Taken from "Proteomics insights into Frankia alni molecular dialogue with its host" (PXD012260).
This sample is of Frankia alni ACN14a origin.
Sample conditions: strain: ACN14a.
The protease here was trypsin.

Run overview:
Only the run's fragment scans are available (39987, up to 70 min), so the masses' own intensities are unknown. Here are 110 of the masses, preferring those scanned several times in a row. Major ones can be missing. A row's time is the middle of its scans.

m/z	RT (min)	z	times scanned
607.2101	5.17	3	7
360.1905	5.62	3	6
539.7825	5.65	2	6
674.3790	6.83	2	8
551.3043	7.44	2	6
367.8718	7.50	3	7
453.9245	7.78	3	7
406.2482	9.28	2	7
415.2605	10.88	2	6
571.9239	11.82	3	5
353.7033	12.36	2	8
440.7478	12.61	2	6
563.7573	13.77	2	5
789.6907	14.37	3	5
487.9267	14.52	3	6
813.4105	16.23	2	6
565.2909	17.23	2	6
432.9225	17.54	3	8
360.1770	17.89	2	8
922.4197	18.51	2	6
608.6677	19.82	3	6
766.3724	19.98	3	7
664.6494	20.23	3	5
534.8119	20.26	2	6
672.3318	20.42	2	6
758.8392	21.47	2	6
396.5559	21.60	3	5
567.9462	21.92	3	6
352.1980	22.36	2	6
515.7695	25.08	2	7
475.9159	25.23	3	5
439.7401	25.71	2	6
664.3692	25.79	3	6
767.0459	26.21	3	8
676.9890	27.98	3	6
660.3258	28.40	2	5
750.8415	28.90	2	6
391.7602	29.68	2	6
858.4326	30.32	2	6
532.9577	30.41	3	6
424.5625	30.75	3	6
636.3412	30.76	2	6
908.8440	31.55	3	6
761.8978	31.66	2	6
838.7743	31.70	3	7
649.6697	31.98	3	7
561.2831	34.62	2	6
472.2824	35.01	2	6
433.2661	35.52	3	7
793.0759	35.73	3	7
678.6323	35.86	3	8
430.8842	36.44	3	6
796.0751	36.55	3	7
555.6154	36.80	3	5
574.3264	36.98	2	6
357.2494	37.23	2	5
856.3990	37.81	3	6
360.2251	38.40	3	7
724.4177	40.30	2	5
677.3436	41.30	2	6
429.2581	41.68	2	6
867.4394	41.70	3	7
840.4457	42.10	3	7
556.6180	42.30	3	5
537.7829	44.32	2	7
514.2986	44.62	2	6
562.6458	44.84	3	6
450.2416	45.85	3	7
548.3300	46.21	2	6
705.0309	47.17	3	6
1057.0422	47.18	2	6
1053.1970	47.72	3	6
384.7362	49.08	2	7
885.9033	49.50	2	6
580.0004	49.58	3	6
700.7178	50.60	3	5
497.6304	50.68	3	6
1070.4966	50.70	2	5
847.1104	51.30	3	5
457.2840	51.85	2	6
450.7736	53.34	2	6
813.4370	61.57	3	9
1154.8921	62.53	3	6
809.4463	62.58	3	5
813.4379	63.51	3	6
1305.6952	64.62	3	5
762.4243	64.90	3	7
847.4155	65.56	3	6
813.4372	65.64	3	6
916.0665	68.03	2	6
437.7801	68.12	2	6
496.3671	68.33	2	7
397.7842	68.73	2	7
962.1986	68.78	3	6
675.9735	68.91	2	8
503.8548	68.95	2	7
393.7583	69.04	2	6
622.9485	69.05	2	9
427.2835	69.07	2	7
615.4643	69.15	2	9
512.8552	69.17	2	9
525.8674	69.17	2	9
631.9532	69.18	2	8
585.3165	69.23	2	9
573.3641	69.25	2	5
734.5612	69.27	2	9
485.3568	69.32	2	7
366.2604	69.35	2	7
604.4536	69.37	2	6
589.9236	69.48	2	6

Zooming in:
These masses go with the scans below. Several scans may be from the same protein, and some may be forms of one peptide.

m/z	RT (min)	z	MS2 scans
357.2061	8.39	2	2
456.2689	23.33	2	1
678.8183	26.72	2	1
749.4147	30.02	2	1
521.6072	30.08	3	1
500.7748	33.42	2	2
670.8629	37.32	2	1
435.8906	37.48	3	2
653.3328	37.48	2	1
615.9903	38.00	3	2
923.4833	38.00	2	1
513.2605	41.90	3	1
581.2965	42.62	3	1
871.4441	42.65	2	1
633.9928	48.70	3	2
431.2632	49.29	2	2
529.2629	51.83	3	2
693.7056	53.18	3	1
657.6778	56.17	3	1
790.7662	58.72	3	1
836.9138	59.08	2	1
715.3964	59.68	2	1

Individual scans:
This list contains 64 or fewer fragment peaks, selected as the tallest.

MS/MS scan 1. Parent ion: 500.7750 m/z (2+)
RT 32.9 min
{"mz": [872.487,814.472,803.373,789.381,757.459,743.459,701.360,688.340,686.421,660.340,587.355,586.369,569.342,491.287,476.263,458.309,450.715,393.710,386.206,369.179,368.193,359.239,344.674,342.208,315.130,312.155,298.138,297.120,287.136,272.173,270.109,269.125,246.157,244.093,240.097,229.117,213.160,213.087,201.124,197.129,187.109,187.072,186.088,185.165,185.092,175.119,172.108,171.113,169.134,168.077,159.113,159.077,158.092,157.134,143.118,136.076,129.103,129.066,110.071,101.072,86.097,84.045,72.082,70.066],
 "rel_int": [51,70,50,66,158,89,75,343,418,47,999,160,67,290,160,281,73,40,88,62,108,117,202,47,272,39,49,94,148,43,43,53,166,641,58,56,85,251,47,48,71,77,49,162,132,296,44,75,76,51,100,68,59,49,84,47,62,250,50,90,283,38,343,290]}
Plausible peptides:
1) AGDAVEVLAR 99%
Source protein: Pyridoxal 5'-phosphate synthase subunit PdxT (pdxT, Q0RNV0)
Interpreted peaks:
72.082  immonium V
84.045  immonium E-H2O
86.097  immonium L/I
101.072  a2
129.066  b2
143.118  internal AV-CO
158.092  y1-NH3
159.077  internal DA-CO
171.113  internal AV
175.119  y1
185.165  internal VL-CO
187.072  internal DA
201.124  internal VE-CO
213.160  internal VL
229.117  internal VE
244.093  b3
246.157  y2
287.136  a4
297.120  b4-H2O
315.130  b4
359.239  y3
458.309  y4
569.342  y5-H2O
587.355  y5
686.421  y6
757.459  y7
872.487  y8

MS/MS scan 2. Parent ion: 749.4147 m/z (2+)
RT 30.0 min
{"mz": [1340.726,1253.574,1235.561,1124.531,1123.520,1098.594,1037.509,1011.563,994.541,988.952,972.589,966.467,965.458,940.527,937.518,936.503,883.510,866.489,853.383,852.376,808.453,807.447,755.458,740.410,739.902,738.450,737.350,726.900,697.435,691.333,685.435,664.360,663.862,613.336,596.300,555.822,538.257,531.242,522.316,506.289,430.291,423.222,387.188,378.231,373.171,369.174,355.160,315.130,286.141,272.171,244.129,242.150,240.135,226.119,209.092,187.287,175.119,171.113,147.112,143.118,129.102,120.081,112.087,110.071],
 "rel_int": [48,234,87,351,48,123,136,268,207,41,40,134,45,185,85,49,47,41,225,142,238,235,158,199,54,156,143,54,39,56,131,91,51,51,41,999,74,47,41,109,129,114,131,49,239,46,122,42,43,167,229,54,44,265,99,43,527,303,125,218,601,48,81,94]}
Plausible peptides:
1) GLTDVGAQPVEVRR isolated at M+1 99%
Source protein: Pyridoxal 5'-phosphate synthase subunit PdxT (pdxT, Q0RNV0)
Interpreted peaks:
112.087  immonium R-NH3
143.118  a2
171.113  b2
175.119  y1
369.174  b4-H2O
373.171  internal TDVG
387.188  b4
430.291  y3
506.289  y9²⁺
555.822  y10²⁺
596.300  b7-H2O
613.336  y11²⁺
663.862  y12²⁺
664.360  y12²⁺ isotope
739.902  parent-H2O²⁺
740.410  parent-H2O²⁺ isotope
755.458  y6
866.489  y7-NH3
883.510  y7
937.518  y8-NH3
994.541  y9-NH3
1011.563  y9

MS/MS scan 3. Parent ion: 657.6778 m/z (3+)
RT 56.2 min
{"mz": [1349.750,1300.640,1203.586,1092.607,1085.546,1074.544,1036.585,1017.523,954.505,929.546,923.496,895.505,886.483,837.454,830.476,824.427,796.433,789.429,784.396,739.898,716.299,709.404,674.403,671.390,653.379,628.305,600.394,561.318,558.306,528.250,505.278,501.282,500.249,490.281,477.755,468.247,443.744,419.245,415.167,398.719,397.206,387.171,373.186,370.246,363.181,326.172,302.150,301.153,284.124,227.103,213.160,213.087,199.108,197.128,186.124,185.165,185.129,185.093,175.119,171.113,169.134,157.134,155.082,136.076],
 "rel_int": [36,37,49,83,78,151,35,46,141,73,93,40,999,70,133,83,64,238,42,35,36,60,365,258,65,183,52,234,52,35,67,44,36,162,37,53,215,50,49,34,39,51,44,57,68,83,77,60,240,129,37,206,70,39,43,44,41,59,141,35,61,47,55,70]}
Plausible peptides:
1) LGKAPGFPEGMPDLAALMR 99%
Source protein: Signal recognition particle protein (ffh, Q0RDP1)
Interpreted peaks:
155.082  internal PG
157.134  internal LA-CO
171.113  b2
175.119  y1
185.093  internal PD-CO
185.129  internal LA
186.124  internal GK
199.108  internal PE-CO
213.087  internal PD
227.103  internal PE
284.124  internal PEG
302.150  internal PGF
326.172  internal PDL
370.246  b4
373.186  internal APGF
397.206  internal PDLA
415.167  internal PEGM
419.245  y3
443.744  y8²⁺
468.247  internal PDLAA
477.755  b10²⁺
490.281  y4
561.318  y5
653.379  b7-H2O
671.390  b7
674.403  y6
789.429  y7
824.427  b17-H2O²⁺
886.483  y8
954.505  b10
1017.523  y9
1074.544  y10
1085.546  b11
1203.586  y11
1300.640  y12

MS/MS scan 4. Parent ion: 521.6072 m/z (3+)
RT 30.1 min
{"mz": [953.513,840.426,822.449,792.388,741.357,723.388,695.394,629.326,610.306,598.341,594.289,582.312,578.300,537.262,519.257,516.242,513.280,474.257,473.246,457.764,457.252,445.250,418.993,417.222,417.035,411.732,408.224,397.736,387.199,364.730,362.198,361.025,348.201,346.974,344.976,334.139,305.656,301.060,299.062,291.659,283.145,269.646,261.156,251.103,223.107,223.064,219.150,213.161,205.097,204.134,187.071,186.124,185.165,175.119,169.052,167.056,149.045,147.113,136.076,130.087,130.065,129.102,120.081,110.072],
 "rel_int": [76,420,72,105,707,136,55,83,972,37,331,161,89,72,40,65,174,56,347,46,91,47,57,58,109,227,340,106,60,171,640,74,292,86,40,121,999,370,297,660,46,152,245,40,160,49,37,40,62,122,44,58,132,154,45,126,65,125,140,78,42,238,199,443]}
Plausible peptides:
1) TRSQHLVFGEFGGK 99%
Source protein: Phosphoserine aminotransferase (serC, Q0RUF0)
Interpreted peaks:
110.072  immonium H
120.081  immonium F
129.102  y1-H2O
130.087  y1-NH3
147.113  y1
185.165  internal LV-CO
186.124  y2-H2O
187.071  internal GE
204.134  y2
205.097  internal FG
213.161  internal LV
261.156  y3
305.656  b5²⁺
334.139  internal FGE
362.198  b6²⁺
408.224  y4
411.732  b7²⁺
445.250  a4
473.246  b4
519.257  y5-H2O
537.262  y5
578.300  b10²⁺
582.312  a5
594.289  y6
610.306  b5
695.394  a6
723.388  b6
741.357  y7
840.426  y8
953.513  y9

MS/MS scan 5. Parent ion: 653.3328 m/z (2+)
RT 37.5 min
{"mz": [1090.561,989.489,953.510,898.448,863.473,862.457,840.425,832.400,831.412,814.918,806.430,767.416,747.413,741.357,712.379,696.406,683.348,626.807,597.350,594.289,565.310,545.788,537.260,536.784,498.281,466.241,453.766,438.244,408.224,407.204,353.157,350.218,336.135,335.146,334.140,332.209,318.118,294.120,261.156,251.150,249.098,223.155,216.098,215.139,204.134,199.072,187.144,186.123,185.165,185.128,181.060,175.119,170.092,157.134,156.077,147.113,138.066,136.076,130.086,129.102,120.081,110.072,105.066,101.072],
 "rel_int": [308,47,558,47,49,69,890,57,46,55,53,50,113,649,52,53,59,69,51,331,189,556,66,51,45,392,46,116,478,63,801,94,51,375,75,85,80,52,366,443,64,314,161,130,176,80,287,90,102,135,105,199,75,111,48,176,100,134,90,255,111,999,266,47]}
Relative to scan 4, the neutral mass is about 257.15 Da lighter. The peaks in common include scan 4's y1, y2, y3, y4, y6, y7, y8 and y9. Shifted by that mass: that scan's b4 to 216.098 (b2 here), b5 to 353.157 (b3 here), b6 to 466.241 (b4 here).
Plausible peptides:
1) SQHLVFGEFGGK 99%
Source protein: Phosphoserine aminotransferase (serC, Q0RUF0)
Interpreted peaks:
101.072  immonium Q
110.072  immonium H
120.081  immonium F
129.102  y1-H2O
130.086  y1-NH3
147.113  y1
186.123  y2-H2O
199.072  b2-NH3
204.134  y2
216.098  b2
223.155  internal HL-CO
251.150  internal HL
261.156  y3
334.140  internal FGE
335.146  b3-H2O
336.135  b3-NH3
350.218  internal HLV
353.157  b3
408.224  y4
438.244  a4
466.241  b4
536.784  y10-H2O²⁺
545.788  y10²⁺
565.310  b5
594.289  y6
712.379  b6
741.357  y7
840.425  y8
898.448  b8
953.510  y9
1090.561  y10

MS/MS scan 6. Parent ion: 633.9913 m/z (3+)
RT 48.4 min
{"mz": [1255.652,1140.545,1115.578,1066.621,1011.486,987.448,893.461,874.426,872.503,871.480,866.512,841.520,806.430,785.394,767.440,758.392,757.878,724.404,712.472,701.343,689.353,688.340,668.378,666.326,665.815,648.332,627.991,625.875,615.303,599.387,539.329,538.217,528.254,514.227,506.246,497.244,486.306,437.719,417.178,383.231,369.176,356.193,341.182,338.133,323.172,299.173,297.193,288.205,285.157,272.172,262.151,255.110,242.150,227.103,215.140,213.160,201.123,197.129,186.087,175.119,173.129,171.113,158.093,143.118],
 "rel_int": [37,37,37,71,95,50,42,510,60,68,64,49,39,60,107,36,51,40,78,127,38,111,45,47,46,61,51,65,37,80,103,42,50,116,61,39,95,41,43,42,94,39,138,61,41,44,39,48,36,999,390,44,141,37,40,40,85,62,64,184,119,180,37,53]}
Plausible peptides:
1) QGSLLATAFHPELTGDSR 99%
Source protein: Pyridoxal 5'-phosphate synthase subunit PdxT (pdxT, Q0RNV0)
Interpreted peaks:
158.093  a2
175.119  y1
186.087  b2
255.110  b3-H2O
262.151  y2
369.176  b4-NH3
437.719  y8²⁺
497.244  y9-H2O²⁺
506.246  y9²⁺
615.303  y11²⁺
627.991  parent-H2O³⁺
648.332  y6
701.343  y13²⁺
724.404  b8-H2O
757.878  y14²⁺
874.426  y8
1011.486  y9
1140.545  y10-H2O
Another precursor seems to contribute: LGAMGLQLKDSPPGFDPR (3+), giving b2 171.113, b3 242.150, y2 272.172, y6 688.340, y7 785.394, y9 987.448

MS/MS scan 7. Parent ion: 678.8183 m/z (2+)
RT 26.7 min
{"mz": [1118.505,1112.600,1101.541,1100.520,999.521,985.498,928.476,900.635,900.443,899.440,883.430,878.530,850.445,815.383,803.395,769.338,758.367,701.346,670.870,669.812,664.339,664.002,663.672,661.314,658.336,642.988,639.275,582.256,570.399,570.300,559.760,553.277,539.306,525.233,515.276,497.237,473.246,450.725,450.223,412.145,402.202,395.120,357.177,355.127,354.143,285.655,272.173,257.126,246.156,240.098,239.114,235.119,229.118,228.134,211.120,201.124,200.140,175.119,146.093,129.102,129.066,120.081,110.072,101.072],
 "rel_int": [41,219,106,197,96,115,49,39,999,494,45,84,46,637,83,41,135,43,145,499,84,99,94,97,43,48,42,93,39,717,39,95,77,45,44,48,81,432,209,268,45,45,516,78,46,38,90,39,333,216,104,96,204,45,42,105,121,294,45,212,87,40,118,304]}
Plausible peptides:
1) QQDGLGGMPPGGSR 99%
Source protein: Signal recognition particle protein (ffh, Q0RDP1)
Interpreted peaks:
101.072  a1
175.119  y1
228.134  internal GLG
239.114  b2-H2O
240.098  b2-NH3
257.126  b2
354.143  b3-H2O
355.127  b3-NH3
412.145  b4-NH3
473.246  y5
525.233  b5-NH3
553.277  y6-NH3
570.300  y6
582.256  b6-NH3
639.275  b7-NH3
669.812  parent-H2O²⁺
701.346  y7
758.367  y8
769.338  b8-H2O
815.383  y9
928.476  y10
985.498  y11
1100.520  y12

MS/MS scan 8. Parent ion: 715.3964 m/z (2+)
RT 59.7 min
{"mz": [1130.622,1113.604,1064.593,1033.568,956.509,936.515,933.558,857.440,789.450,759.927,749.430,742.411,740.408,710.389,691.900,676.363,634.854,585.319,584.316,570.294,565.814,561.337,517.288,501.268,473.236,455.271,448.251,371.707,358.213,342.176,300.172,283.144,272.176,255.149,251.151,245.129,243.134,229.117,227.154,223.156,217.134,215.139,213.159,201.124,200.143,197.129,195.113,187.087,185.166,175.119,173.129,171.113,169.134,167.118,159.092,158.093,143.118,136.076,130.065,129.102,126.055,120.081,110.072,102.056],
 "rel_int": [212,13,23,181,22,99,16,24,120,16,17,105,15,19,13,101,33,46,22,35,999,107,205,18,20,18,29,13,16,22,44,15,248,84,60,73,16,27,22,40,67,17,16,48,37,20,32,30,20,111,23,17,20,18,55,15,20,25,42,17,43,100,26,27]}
Plausible peptides:
1) WIPPFLDLTTAR 99%
Source protein: Phosphoserine aminotransferase (serC, Q0RUF0)
Interpreted peaks:
120.081  immonium F
158.093  y1-NH3
159.092  immonium W
167.118  internal PP-CO
175.119  y1
195.113  internal PP
197.129  internal LT-H2O
201.124  internal LD-CO
215.139  internal LT
217.134  internal PF-CO
229.117  internal LD
245.129  internal PF
272.176  a2
300.172  b2
358.213  internal PFL
448.251  y4
517.288  y9²⁺
561.337  y5
565.814  y10²⁺
570.294  internal PPFLD
676.363  y6
789.450  y7
936.515  y8
1033.568  y9
1113.604  y10-NH3
1130.622  y10

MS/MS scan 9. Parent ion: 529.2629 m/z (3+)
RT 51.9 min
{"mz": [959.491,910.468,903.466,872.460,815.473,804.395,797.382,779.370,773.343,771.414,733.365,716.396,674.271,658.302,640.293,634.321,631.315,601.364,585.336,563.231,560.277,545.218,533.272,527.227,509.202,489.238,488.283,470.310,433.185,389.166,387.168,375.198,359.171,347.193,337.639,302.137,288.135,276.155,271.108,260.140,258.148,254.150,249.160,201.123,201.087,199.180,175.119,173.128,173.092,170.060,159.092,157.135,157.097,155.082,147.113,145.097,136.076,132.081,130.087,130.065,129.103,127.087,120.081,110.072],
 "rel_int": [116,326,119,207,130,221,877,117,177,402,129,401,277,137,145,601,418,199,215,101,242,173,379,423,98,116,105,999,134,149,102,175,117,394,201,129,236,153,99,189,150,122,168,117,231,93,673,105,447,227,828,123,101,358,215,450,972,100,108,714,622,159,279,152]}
Plausible peptides:
1) TAESSSILYTWAEK 99%
Source protein: Phosphoserine aminotransferase (serC, Q0RUF0)
Interpreted peaks:
129.103  y1-H2O
130.087  y1-NH3
136.076  immonium Y
145.097  a2
147.113  y1
155.082  b2-H2O
159.092  immonium W
173.092  b2
173.128  internal SI-CO
201.087  internal AE
201.123  internal SI
258.148  y2-H2O
260.140  internal TW-CO
276.155  y2
288.135  internal TW
302.137  b3
347.193  y3
359.171  internal TWA
387.168  internal WAE
389.166  b4
533.272  y4
545.218  b6-H2O
563.231  b6
634.321  y5
658.302  b7-H2O
779.370  y6-H2O
797.382  y6
910.468  y7
Another precursor seems to contribute: GVGVAELGASIAANAER (3+), giving b2 157.097, y1 175.119, y3 375.198, y5 560.277, y6 631.315, y10 959.491

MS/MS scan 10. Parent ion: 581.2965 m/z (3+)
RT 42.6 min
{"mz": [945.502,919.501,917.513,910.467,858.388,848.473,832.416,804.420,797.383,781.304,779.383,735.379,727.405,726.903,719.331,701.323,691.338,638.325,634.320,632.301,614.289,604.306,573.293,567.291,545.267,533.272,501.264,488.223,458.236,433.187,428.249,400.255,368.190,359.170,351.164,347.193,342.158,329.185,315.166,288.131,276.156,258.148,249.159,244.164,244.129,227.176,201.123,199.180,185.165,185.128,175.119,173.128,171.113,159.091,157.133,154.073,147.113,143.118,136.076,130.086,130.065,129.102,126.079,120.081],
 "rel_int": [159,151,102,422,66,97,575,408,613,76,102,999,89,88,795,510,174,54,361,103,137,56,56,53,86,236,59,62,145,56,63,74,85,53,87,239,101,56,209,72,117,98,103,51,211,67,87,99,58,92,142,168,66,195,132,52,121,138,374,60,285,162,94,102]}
Compared with scan 9, this peptide measures about 156.10 Da heavier. Shared peaks include scan 9's y1, y2, y3, y4, y5, y6 and y7. Shifted by that mass: scan 9's b3 to 458.236 (b4 here), b4 to 545.267 (b5 here), b6 to 719.331 (b7 here).
Plausible peptides:
1) RTAESSSILYTWAEK 99%
Source protein: Phosphoserine aminotransferase (serC, Q0RUF0)
Interpreted peaks:
129.102  y1-H2O
130.086  y1-NH3
136.076  immonium Y
147.113  y1
159.091  immonium W
173.128  internal SI-CO
199.180  internal IL-CO
201.123  internal SI
227.176  internal IL
258.148  y2-H2O
276.156  y2
329.185  y3-H2O
347.193  y3
351.164  b7-H2O²⁺
359.170  internal TWA
458.236  b4
533.272  y4
545.267  b5
604.306  a6
614.289  b6-H2O
632.301  b6
634.320  y5
691.338  a7
701.323  b7-H2O
719.331  b7
797.383  y6
804.420  a8
832.416  b8
910.467  y7
945.502  b9

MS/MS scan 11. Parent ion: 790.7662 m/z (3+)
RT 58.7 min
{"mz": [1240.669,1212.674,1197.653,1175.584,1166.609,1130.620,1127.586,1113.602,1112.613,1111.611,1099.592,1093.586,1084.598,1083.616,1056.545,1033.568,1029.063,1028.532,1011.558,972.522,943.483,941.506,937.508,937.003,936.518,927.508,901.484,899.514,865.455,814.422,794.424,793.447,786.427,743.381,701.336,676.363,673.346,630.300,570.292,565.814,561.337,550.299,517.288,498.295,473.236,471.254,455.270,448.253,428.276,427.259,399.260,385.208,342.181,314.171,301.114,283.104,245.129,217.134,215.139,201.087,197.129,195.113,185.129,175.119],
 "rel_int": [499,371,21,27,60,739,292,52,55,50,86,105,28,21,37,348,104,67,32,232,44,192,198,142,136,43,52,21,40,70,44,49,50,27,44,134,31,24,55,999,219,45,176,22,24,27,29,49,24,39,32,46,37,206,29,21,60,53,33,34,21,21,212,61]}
Compared with scan 8, this peptide measures about 940.50 Da heavier. The peaks in common include that scan's y4, y5, y6, y8, y9, y9²⁺, y10 and y10²⁺. Moved by the same mass: that scan's b2 to 1240.669 (b11 here).
Plausible peptides:
1) LAEIAATDRWIPPFLDLTTAR 99%
Source protein: Phosphoserine aminotransferase (serC, Q0RUF0)
Interpreted peaks:
175.119  y1
185.129  b2
195.113  internal PP
197.129  internal LT-H2O
201.087  internal AE
215.139  internal LT
217.134  internal PF-CO
245.129  internal PF
314.171  b3
342.181  internal PPF
385.208  internal AEIA
399.260  a4
427.259  b4
448.253  y4
471.254  b9²⁺
498.295  b5
517.288  y9²⁺
561.337  y5
565.814  y10²⁺
570.292  internal PPFLD
676.363  y6
793.447  y13²⁺
901.484  y15²⁺
936.518  y8
937.003  y16²⁺
937.508  y16²⁺ isotope
941.506  b9
972.522  y17²⁺
1029.063  y18²⁺
1033.568  y9
1093.586  y19²⁺
1099.592  a10
1112.613  y10-H2O
1113.602  y10-NH3
1127.586  b10
1130.620  y10
1212.674  a11
1240.669  b11

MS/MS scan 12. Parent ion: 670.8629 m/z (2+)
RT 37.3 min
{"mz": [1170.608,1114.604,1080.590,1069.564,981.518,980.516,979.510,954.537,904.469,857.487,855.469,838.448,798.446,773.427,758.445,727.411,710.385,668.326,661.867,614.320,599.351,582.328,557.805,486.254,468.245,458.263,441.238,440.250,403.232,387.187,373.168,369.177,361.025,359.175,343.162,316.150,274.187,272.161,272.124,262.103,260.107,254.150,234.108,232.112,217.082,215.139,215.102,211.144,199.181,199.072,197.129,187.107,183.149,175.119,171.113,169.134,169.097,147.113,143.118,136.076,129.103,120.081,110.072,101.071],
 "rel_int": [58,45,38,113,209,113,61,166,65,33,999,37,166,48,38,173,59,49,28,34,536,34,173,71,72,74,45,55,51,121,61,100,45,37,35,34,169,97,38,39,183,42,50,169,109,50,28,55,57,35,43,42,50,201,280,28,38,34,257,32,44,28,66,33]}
Plausible peptides:
1) GLTDVGAQPVEVR 99%
Source protein: Pyridoxal 5'-phosphate synthase subunit PdxT (pdxT, Q0RNV0)
Interpreted peaks:
101.071  immonium Q
143.118  a2
169.134  internal PV-CO
171.113  b2
175.119  y1
187.107  internal DV-CO
197.129  internal PV
199.072  internal TD-H2O
215.102  internal DV
215.139  internal LT
217.082  internal TD
254.150  b3-H2O
272.124  internal DVG
272.161  b3
274.187  y2
316.150  internal TDV
343.162  internal DVGA
369.177  b4-H2O
387.187  b4
403.232  y3
458.263  a5
468.245  b5-H2O
486.254  b5
582.328  y5-NH3
599.351  y5
614.320  b7
710.385  y6-NH3
727.411  y6
798.446  y7
838.448  y8-NH3
855.469  y8
954.537  y9
1069.564  y10
1170.608  y11

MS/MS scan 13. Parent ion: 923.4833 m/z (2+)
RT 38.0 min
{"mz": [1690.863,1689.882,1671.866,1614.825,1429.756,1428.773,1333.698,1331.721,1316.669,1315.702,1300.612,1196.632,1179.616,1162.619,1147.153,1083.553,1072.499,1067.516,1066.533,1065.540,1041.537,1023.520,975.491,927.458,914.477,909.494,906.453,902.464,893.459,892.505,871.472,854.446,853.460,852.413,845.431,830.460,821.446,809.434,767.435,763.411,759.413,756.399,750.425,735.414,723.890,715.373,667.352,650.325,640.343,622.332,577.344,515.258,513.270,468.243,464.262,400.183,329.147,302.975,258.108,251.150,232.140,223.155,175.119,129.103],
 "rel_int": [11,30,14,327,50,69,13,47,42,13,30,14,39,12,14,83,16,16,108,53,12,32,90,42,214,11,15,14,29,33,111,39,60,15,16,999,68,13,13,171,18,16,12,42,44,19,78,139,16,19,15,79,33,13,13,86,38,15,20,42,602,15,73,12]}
Plausible peptides:
1) ADAAAIHLPDSLRPADGR 99%
Source protein: Phosphoserine aminotransferase (serC, Q0RUF0)
Interpreted peaks:
175.119  y1
223.155  internal IH-CO
232.140  y2
251.150  internal IH
258.108  b3
329.147  b4
400.183  b5
513.270  b6
515.258  y5
622.332  a7
650.325  b7
667.352  y12²⁺
723.890  y13²⁺
735.414  a8
759.413  y14²⁺
763.411  b8
821.446  y16-H2O²⁺
853.460  y8-H2O
854.446  y8-NH3
871.472  y8
914.477  parent-H2O²⁺
975.491  b10
1065.540  y10-H2O
1066.533  y10-NH3
1083.553  y10
1179.616  y11-NH3
1196.632  y11
1316.669  y12-NH3
1333.698  y12
1428.773  b14
1429.756  y13-NH3
1614.825  b16

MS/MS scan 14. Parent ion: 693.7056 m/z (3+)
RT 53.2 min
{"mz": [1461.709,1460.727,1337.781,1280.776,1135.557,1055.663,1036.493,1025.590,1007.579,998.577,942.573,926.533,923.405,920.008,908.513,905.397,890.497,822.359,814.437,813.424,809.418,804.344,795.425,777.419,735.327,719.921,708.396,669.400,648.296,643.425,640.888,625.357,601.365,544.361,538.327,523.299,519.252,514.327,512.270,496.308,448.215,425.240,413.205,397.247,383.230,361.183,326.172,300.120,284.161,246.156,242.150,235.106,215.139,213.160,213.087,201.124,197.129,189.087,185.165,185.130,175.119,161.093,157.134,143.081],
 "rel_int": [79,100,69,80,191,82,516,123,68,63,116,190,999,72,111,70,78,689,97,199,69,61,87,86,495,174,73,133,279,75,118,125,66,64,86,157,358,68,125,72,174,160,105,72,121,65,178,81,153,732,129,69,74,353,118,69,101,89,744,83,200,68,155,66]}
Plausible peptides: no confident match

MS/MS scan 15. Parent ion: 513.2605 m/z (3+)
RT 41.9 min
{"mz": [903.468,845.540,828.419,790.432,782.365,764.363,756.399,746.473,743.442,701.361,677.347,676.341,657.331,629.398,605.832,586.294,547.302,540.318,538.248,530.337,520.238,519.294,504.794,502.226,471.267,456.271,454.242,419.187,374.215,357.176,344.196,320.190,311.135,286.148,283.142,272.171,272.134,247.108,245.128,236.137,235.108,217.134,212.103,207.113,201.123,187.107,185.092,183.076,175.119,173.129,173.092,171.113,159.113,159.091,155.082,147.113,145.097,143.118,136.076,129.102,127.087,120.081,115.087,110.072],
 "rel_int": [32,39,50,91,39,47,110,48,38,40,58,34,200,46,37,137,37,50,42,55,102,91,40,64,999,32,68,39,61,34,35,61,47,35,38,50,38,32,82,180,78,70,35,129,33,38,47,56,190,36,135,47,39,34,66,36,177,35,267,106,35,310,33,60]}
Plausible peptides:
1) TAYTTPFVADPAQR 99%
Source protein: Phosphoserine aminotransferase (serC, Q0RUF0)
Interpreted peaks:
120.081  immonium F
136.076  immonium Y
143.118  internal VA-CO
145.097  a2
155.082  b2-H2O
171.113  internal VA
173.092  b2
175.119  y1
207.113  internal AY-CO
217.134  internal PF-CO
235.108  internal AY
236.137  y4²⁺
245.128  internal PF
286.148  y2-NH3
344.196  internal PFV
374.215  y3
454.242  y4-NH3
471.267  y4
520.238  b5-H2O
538.248  b5
586.294  y5
657.331  y6
756.399  y7
764.363  b7-H2O
782.365  b7
903.468  y8

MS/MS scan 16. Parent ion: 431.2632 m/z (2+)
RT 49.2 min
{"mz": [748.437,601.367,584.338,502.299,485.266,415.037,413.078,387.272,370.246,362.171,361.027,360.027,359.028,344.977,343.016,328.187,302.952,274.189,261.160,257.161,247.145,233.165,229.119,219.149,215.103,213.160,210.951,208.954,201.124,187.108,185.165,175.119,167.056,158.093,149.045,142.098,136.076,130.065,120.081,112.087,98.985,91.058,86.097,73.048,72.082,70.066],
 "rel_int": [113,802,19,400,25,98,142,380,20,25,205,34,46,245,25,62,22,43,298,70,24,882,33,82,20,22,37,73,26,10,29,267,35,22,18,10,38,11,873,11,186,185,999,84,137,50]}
Plausible peptides:
1) LFVDIVR 99%
Source protein: Pyridoxal 5'-phosphate synthase subunit PdxT (pdxT, Q0RNV0)
Interpreted peaks:
72.082  immonium V
86.097  immonium L/I
112.087  immonium R-NH3
120.081  immonium F
158.093  y1-NH3
175.119  y1
185.165  internal IV-CO
187.108  internal VD-CO
201.124  internal DI-CO
213.160  internal IV
215.103  internal VD
219.149  internal FV-CO
229.119  internal DI
233.165  a2
247.145  internal FV
257.161  y2-NH3
261.160  b2
274.189  y2
328.187  internal VDI
362.171  internal FVD
370.246  y3-NH3
387.272  y3
502.299  y4
584.338  y5-NH3
601.367  y5
748.437  y6

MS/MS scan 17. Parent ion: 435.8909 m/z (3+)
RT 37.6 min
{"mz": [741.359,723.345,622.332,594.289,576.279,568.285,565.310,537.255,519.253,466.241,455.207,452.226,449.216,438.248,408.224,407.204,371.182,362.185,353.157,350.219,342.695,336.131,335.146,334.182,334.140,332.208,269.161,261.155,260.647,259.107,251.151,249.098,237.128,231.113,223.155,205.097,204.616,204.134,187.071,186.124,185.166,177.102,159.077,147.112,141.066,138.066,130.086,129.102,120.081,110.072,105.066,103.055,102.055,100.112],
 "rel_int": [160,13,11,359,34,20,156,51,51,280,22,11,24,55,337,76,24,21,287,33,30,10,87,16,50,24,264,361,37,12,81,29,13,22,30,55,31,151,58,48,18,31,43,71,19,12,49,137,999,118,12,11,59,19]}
The same neutral mass as scan 5, in a different charge state and at about the same time. Shared peaks include scan 5's b4, b5, y1, y2, y3, y4, y6 and y7.
Plausible peptides:
1) SQHLVFGEFGGK 99%
Source protein: Phosphoserine aminotransferase (serC, Q0RUF0)
Interpreted peaks:
102.055  immonium E
110.072  immonium H
120.081  immonium F
129.102  y1-H2O
130.086  y1-NH3
147.112  y1
159.077  internal GE-CO
177.102  internal FG-CO
186.124  y2-H2O
187.071  internal GE
204.134  y2
204.616  y4²⁺
205.097  internal FG
223.155  internal HL-CO
251.151  internal HL
261.155  y3
334.140  internal FGE
335.146  b3-H2O
336.131  b3-NH3
350.219  internal HLV
353.157  b3
371.182  y7²⁺
408.224  y4
438.248  a4
449.216  b4-NH3
466.241  b4
519.253  y5-H2O
565.310  b5
576.279  y6-H2O
594.289  y6
723.345  y7-H2O
741.359  y7

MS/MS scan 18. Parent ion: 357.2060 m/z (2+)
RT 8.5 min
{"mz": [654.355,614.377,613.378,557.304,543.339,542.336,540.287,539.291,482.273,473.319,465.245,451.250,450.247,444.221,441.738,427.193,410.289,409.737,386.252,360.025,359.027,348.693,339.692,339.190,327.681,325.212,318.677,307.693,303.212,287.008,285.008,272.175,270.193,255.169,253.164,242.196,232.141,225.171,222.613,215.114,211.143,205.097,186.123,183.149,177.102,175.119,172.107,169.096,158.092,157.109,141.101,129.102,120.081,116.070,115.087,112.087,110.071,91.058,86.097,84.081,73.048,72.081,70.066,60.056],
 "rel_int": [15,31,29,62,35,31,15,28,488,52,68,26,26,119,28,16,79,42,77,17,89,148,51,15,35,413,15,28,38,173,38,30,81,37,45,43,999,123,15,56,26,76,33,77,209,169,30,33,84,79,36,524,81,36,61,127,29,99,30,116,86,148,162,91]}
Plausible peptides: unknown

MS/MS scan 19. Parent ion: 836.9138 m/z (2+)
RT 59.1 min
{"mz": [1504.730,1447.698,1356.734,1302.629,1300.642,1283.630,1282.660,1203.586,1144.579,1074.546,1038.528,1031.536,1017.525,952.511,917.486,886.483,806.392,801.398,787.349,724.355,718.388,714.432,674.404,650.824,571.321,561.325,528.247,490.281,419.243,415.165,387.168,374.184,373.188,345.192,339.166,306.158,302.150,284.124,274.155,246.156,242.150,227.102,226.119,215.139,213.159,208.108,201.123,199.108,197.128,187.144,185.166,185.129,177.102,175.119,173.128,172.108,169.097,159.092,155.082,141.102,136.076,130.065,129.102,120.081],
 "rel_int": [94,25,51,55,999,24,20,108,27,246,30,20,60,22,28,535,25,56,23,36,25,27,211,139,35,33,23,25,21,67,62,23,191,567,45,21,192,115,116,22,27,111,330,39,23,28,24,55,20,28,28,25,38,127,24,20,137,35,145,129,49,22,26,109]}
Relative to scan 3, this peptide measures about 298.20 Da lighter. The peaks in common include that scan's y3, y4, y6, y8, y9, y10, y11 and y12. Moved by the same mass: that scan's b7 to 373.188 (b4 here), b11 to 787.349 (b8 here).
Plausible peptides:
1) APGFPEGMPDLAALMR 99%
Source protein: Signal recognition particle protein (ffh, Q0RDP1)
Interpreted peaks:
120.081  immonium F
141.102  a2
155.082  internal PG
169.097  b2
175.119  y1
185.129  internal LA
199.108  internal PE-CO
208.108  b3-H2O
226.119  b3
227.102  internal PE
284.124  internal PEG
302.150  internal PGF
306.158  y2
345.192  a4
373.188  b4
415.165  internal PEGM
419.243  y3
490.281  y4
528.247  internal PGFPE
650.824  y12²⁺
674.404  y6
724.355  y13²⁺
787.349  b8
801.398  y15²⁺
886.483  y8
1017.525  y9
1074.546  y10
1203.586  y11
1300.642  y12
1447.698  y13
1504.730  y14

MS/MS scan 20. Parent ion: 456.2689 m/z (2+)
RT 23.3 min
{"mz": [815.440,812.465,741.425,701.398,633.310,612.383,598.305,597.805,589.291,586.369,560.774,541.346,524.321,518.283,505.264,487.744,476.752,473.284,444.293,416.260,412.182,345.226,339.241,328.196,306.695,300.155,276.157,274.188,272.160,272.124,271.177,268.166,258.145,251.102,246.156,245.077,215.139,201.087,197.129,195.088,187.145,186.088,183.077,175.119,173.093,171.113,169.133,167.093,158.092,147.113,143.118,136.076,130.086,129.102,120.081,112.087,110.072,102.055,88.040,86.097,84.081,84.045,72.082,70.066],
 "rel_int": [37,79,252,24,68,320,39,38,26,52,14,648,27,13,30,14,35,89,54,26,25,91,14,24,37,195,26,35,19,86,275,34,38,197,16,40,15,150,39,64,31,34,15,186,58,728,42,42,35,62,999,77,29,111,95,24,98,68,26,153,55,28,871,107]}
Plausible peptides:
1) VAEAPVAVR 99%
Source protein: Pyridoxal 5'-phosphate synthase subunit PdxT (pdxT, Q0RNV0)
Interpreted peaks:
70.066  immonium P
72.082  immonium V
84.045  immonium E-H2O
102.055  immonium E
112.087  immonium R-NH3
143.118  a2
158.092  y1-NH3
169.133  internal PV-CO
171.113  b2
173.093  internal AE-CO
175.119  y1
183.077  internal AE-H2O
197.129  internal PV
201.087  internal AE
268.166  internal APV
271.177  y5²⁺
272.124  internal AEA
272.160  a3
274.188  y2
300.155  b3
306.695  y6²⁺
328.196  y3-NH3
345.226  y3
444.293  y4
524.321  y5-NH3
541.346  y5
612.383  y6
741.425  y7
812.465  y8
Another precursor seems to contribute: AVGQGHNDLGGLAR (3+), giving y2 246.156, y4 416.260, y5 473.284, y6 586.369, y7 701.398, y8 815.440

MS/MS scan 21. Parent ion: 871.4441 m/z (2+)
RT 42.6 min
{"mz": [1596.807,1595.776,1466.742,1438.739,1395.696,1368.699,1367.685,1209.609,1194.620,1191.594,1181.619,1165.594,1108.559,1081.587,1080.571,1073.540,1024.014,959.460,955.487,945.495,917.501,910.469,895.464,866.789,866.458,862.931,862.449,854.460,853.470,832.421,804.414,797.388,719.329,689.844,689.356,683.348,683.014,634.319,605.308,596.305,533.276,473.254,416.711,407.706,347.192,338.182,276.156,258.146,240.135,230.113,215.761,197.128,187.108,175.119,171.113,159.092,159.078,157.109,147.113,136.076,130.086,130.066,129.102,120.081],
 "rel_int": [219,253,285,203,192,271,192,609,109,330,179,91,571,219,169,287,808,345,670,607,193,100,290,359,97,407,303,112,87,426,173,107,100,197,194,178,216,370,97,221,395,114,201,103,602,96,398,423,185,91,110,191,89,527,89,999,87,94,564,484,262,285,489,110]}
Same neutral mass as scan 10, in a different charge state and at about the same time. Shared peaks include that scan's b9, y1, y2, y3, y4, y5, y6 and y7.
Plausible peptides:
1) RTAESSSILYTWAEK 99%
Source protein: Phosphoserine aminotransferase (serC, Q0RUF0)
Interpreted peaks:
129.102  y1-H2O
130.086  y1-NH3
136.076  immonium Y
147.113  y1
159.092  immonium W
258.146  y2-H2O
276.156  y2
347.192  y3
407.706  b8-H2O²⁺
416.711  b8²⁺
473.254  b9²⁺
533.276  y4
596.305  b11-H2O²⁺
605.308  b11²⁺
634.319  y5
689.356  b12-H2O²⁺
689.844  b12-NH3²⁺
719.329  b7
797.388  y6
832.421  b8
862.449  parent-H2O²⁺
862.931  parent-NH3²⁺
910.469  y7
917.501  a9
945.495  b9
1080.571  a10
1108.559  b10
1181.619  a11
1191.594  b11-H2O
1209.609  b11
1395.696  b12
1438.739  a13
1466.742  b13
1595.776  b14

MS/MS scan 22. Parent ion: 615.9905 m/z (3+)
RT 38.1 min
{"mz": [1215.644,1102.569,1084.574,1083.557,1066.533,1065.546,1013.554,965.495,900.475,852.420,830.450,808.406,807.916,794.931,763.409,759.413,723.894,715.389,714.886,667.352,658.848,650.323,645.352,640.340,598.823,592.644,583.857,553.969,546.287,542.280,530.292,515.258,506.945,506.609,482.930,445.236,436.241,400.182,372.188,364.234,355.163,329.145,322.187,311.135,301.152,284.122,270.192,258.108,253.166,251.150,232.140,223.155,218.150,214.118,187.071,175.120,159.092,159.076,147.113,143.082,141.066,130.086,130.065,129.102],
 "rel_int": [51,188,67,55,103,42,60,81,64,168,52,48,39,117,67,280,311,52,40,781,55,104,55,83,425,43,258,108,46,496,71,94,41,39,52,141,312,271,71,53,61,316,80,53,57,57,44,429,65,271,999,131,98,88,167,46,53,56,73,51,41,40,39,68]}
The same neutral mass as scan 13, in a different charge state and at about the same time. The peaks in common include scan 13's b8, y1, y2, y5, y10, y12²⁺, y13²⁺ and y14²⁺.
Plausible peptides:
1) ADAAAIHLPDSLRPADGR 99%
Source protein: Phosphoserine aminotransferase (serC, Q0RUF0)
Interpreted peaks:
143.082  internal AA
159.076  a2
175.120  y1
187.071  b2
214.118  internal AAA
223.155  internal IH-CO
232.140  y2
251.150  internal IH
258.108  b3
270.192  internal LR
284.122  internal PAD
301.152  a4
311.135  b4-H2O
322.187  internal AIH
329.145  b4
364.234  internal IHL
372.188  a5
400.182  b5
436.241  y8²⁺
515.258  y5
530.292  y15³⁺
542.280  y10²⁺
553.969  y16³⁺
598.823  y11²⁺
650.323  b7
667.352  y12²⁺
714.886  b14²⁺
715.389  b14²⁺ isotope
723.894  y13²⁺
759.413  y14²⁺
763.409  b8
794.931  y15²⁺
807.916  b16²⁺
830.450  y16²⁺
1065.546  y10-H2O
1066.533  y10-NH3
1083.557  y10

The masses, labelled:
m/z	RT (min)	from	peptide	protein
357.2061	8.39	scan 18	unknown	-
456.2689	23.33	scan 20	VAEAPVAVR	pdxT
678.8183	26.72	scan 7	QQDGLGGMPPGGSR	ffh
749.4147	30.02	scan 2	GLTDVGAQPVEVRR isolated at M+1	pdxT
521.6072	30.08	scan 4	TRSQHLVFGEFGGK	serC
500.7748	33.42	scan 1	AGDAVEVLAR	pdxT
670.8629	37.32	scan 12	GLTDVGAQPVEVR	pdxT
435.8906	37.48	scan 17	SQHLVFGEFGGK	serC
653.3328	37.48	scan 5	SQHLVFGEFGGK	serC
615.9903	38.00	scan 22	ADAAAIHLPDSLRPADGR	serC
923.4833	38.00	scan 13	ADAAAIHLPDSLRPADGR	serC
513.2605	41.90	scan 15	TAYTTPFVADPAQR	serC
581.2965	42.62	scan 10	RTAESSSILYTWAEK	serC
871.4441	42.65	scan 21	RTAESSSILYTWAEK	serC
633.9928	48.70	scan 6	QGSLLATAFHPELTGDSR	pdxT
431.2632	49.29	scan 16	LFVDIVR	pdxT
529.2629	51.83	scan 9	TAESSSILYTWAEK	serC
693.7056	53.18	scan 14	unknown	-
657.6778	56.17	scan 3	LGKAPGFPEGMPDLAALMR	ffh
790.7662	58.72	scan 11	LAEIAATDRWIPPFLDLTTAR	serC
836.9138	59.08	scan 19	APGFPEGMPDLAALMR	ffh
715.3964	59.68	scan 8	WIPPFLDLTTAR	serC

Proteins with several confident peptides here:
- Scans 1, 2, 6, 12, 16 and 20: 6 peptides of Pyridoxal 5'-phosphate synthase subunit PdxT (pdxT, Q0RNV0). These scans cover residues 21-34, 147-183 and 187-193 of its 199 residues.
- Scans 3, 7 and 19: 3 peptides of Signal recognition particle protein (ffh, Q0RDP1). These scans cover residues 482-514 of its 517 residues.
- Scans 4, 5, 8, 9, 10, 11, 13, 15, 17, 21 and 22: 8 peptides of Phosphoserine aminotransferase (serC, Q0RUF0). These scans cover residues 2-19, 96-109, 220-240 and 279-307 of its 374 residues.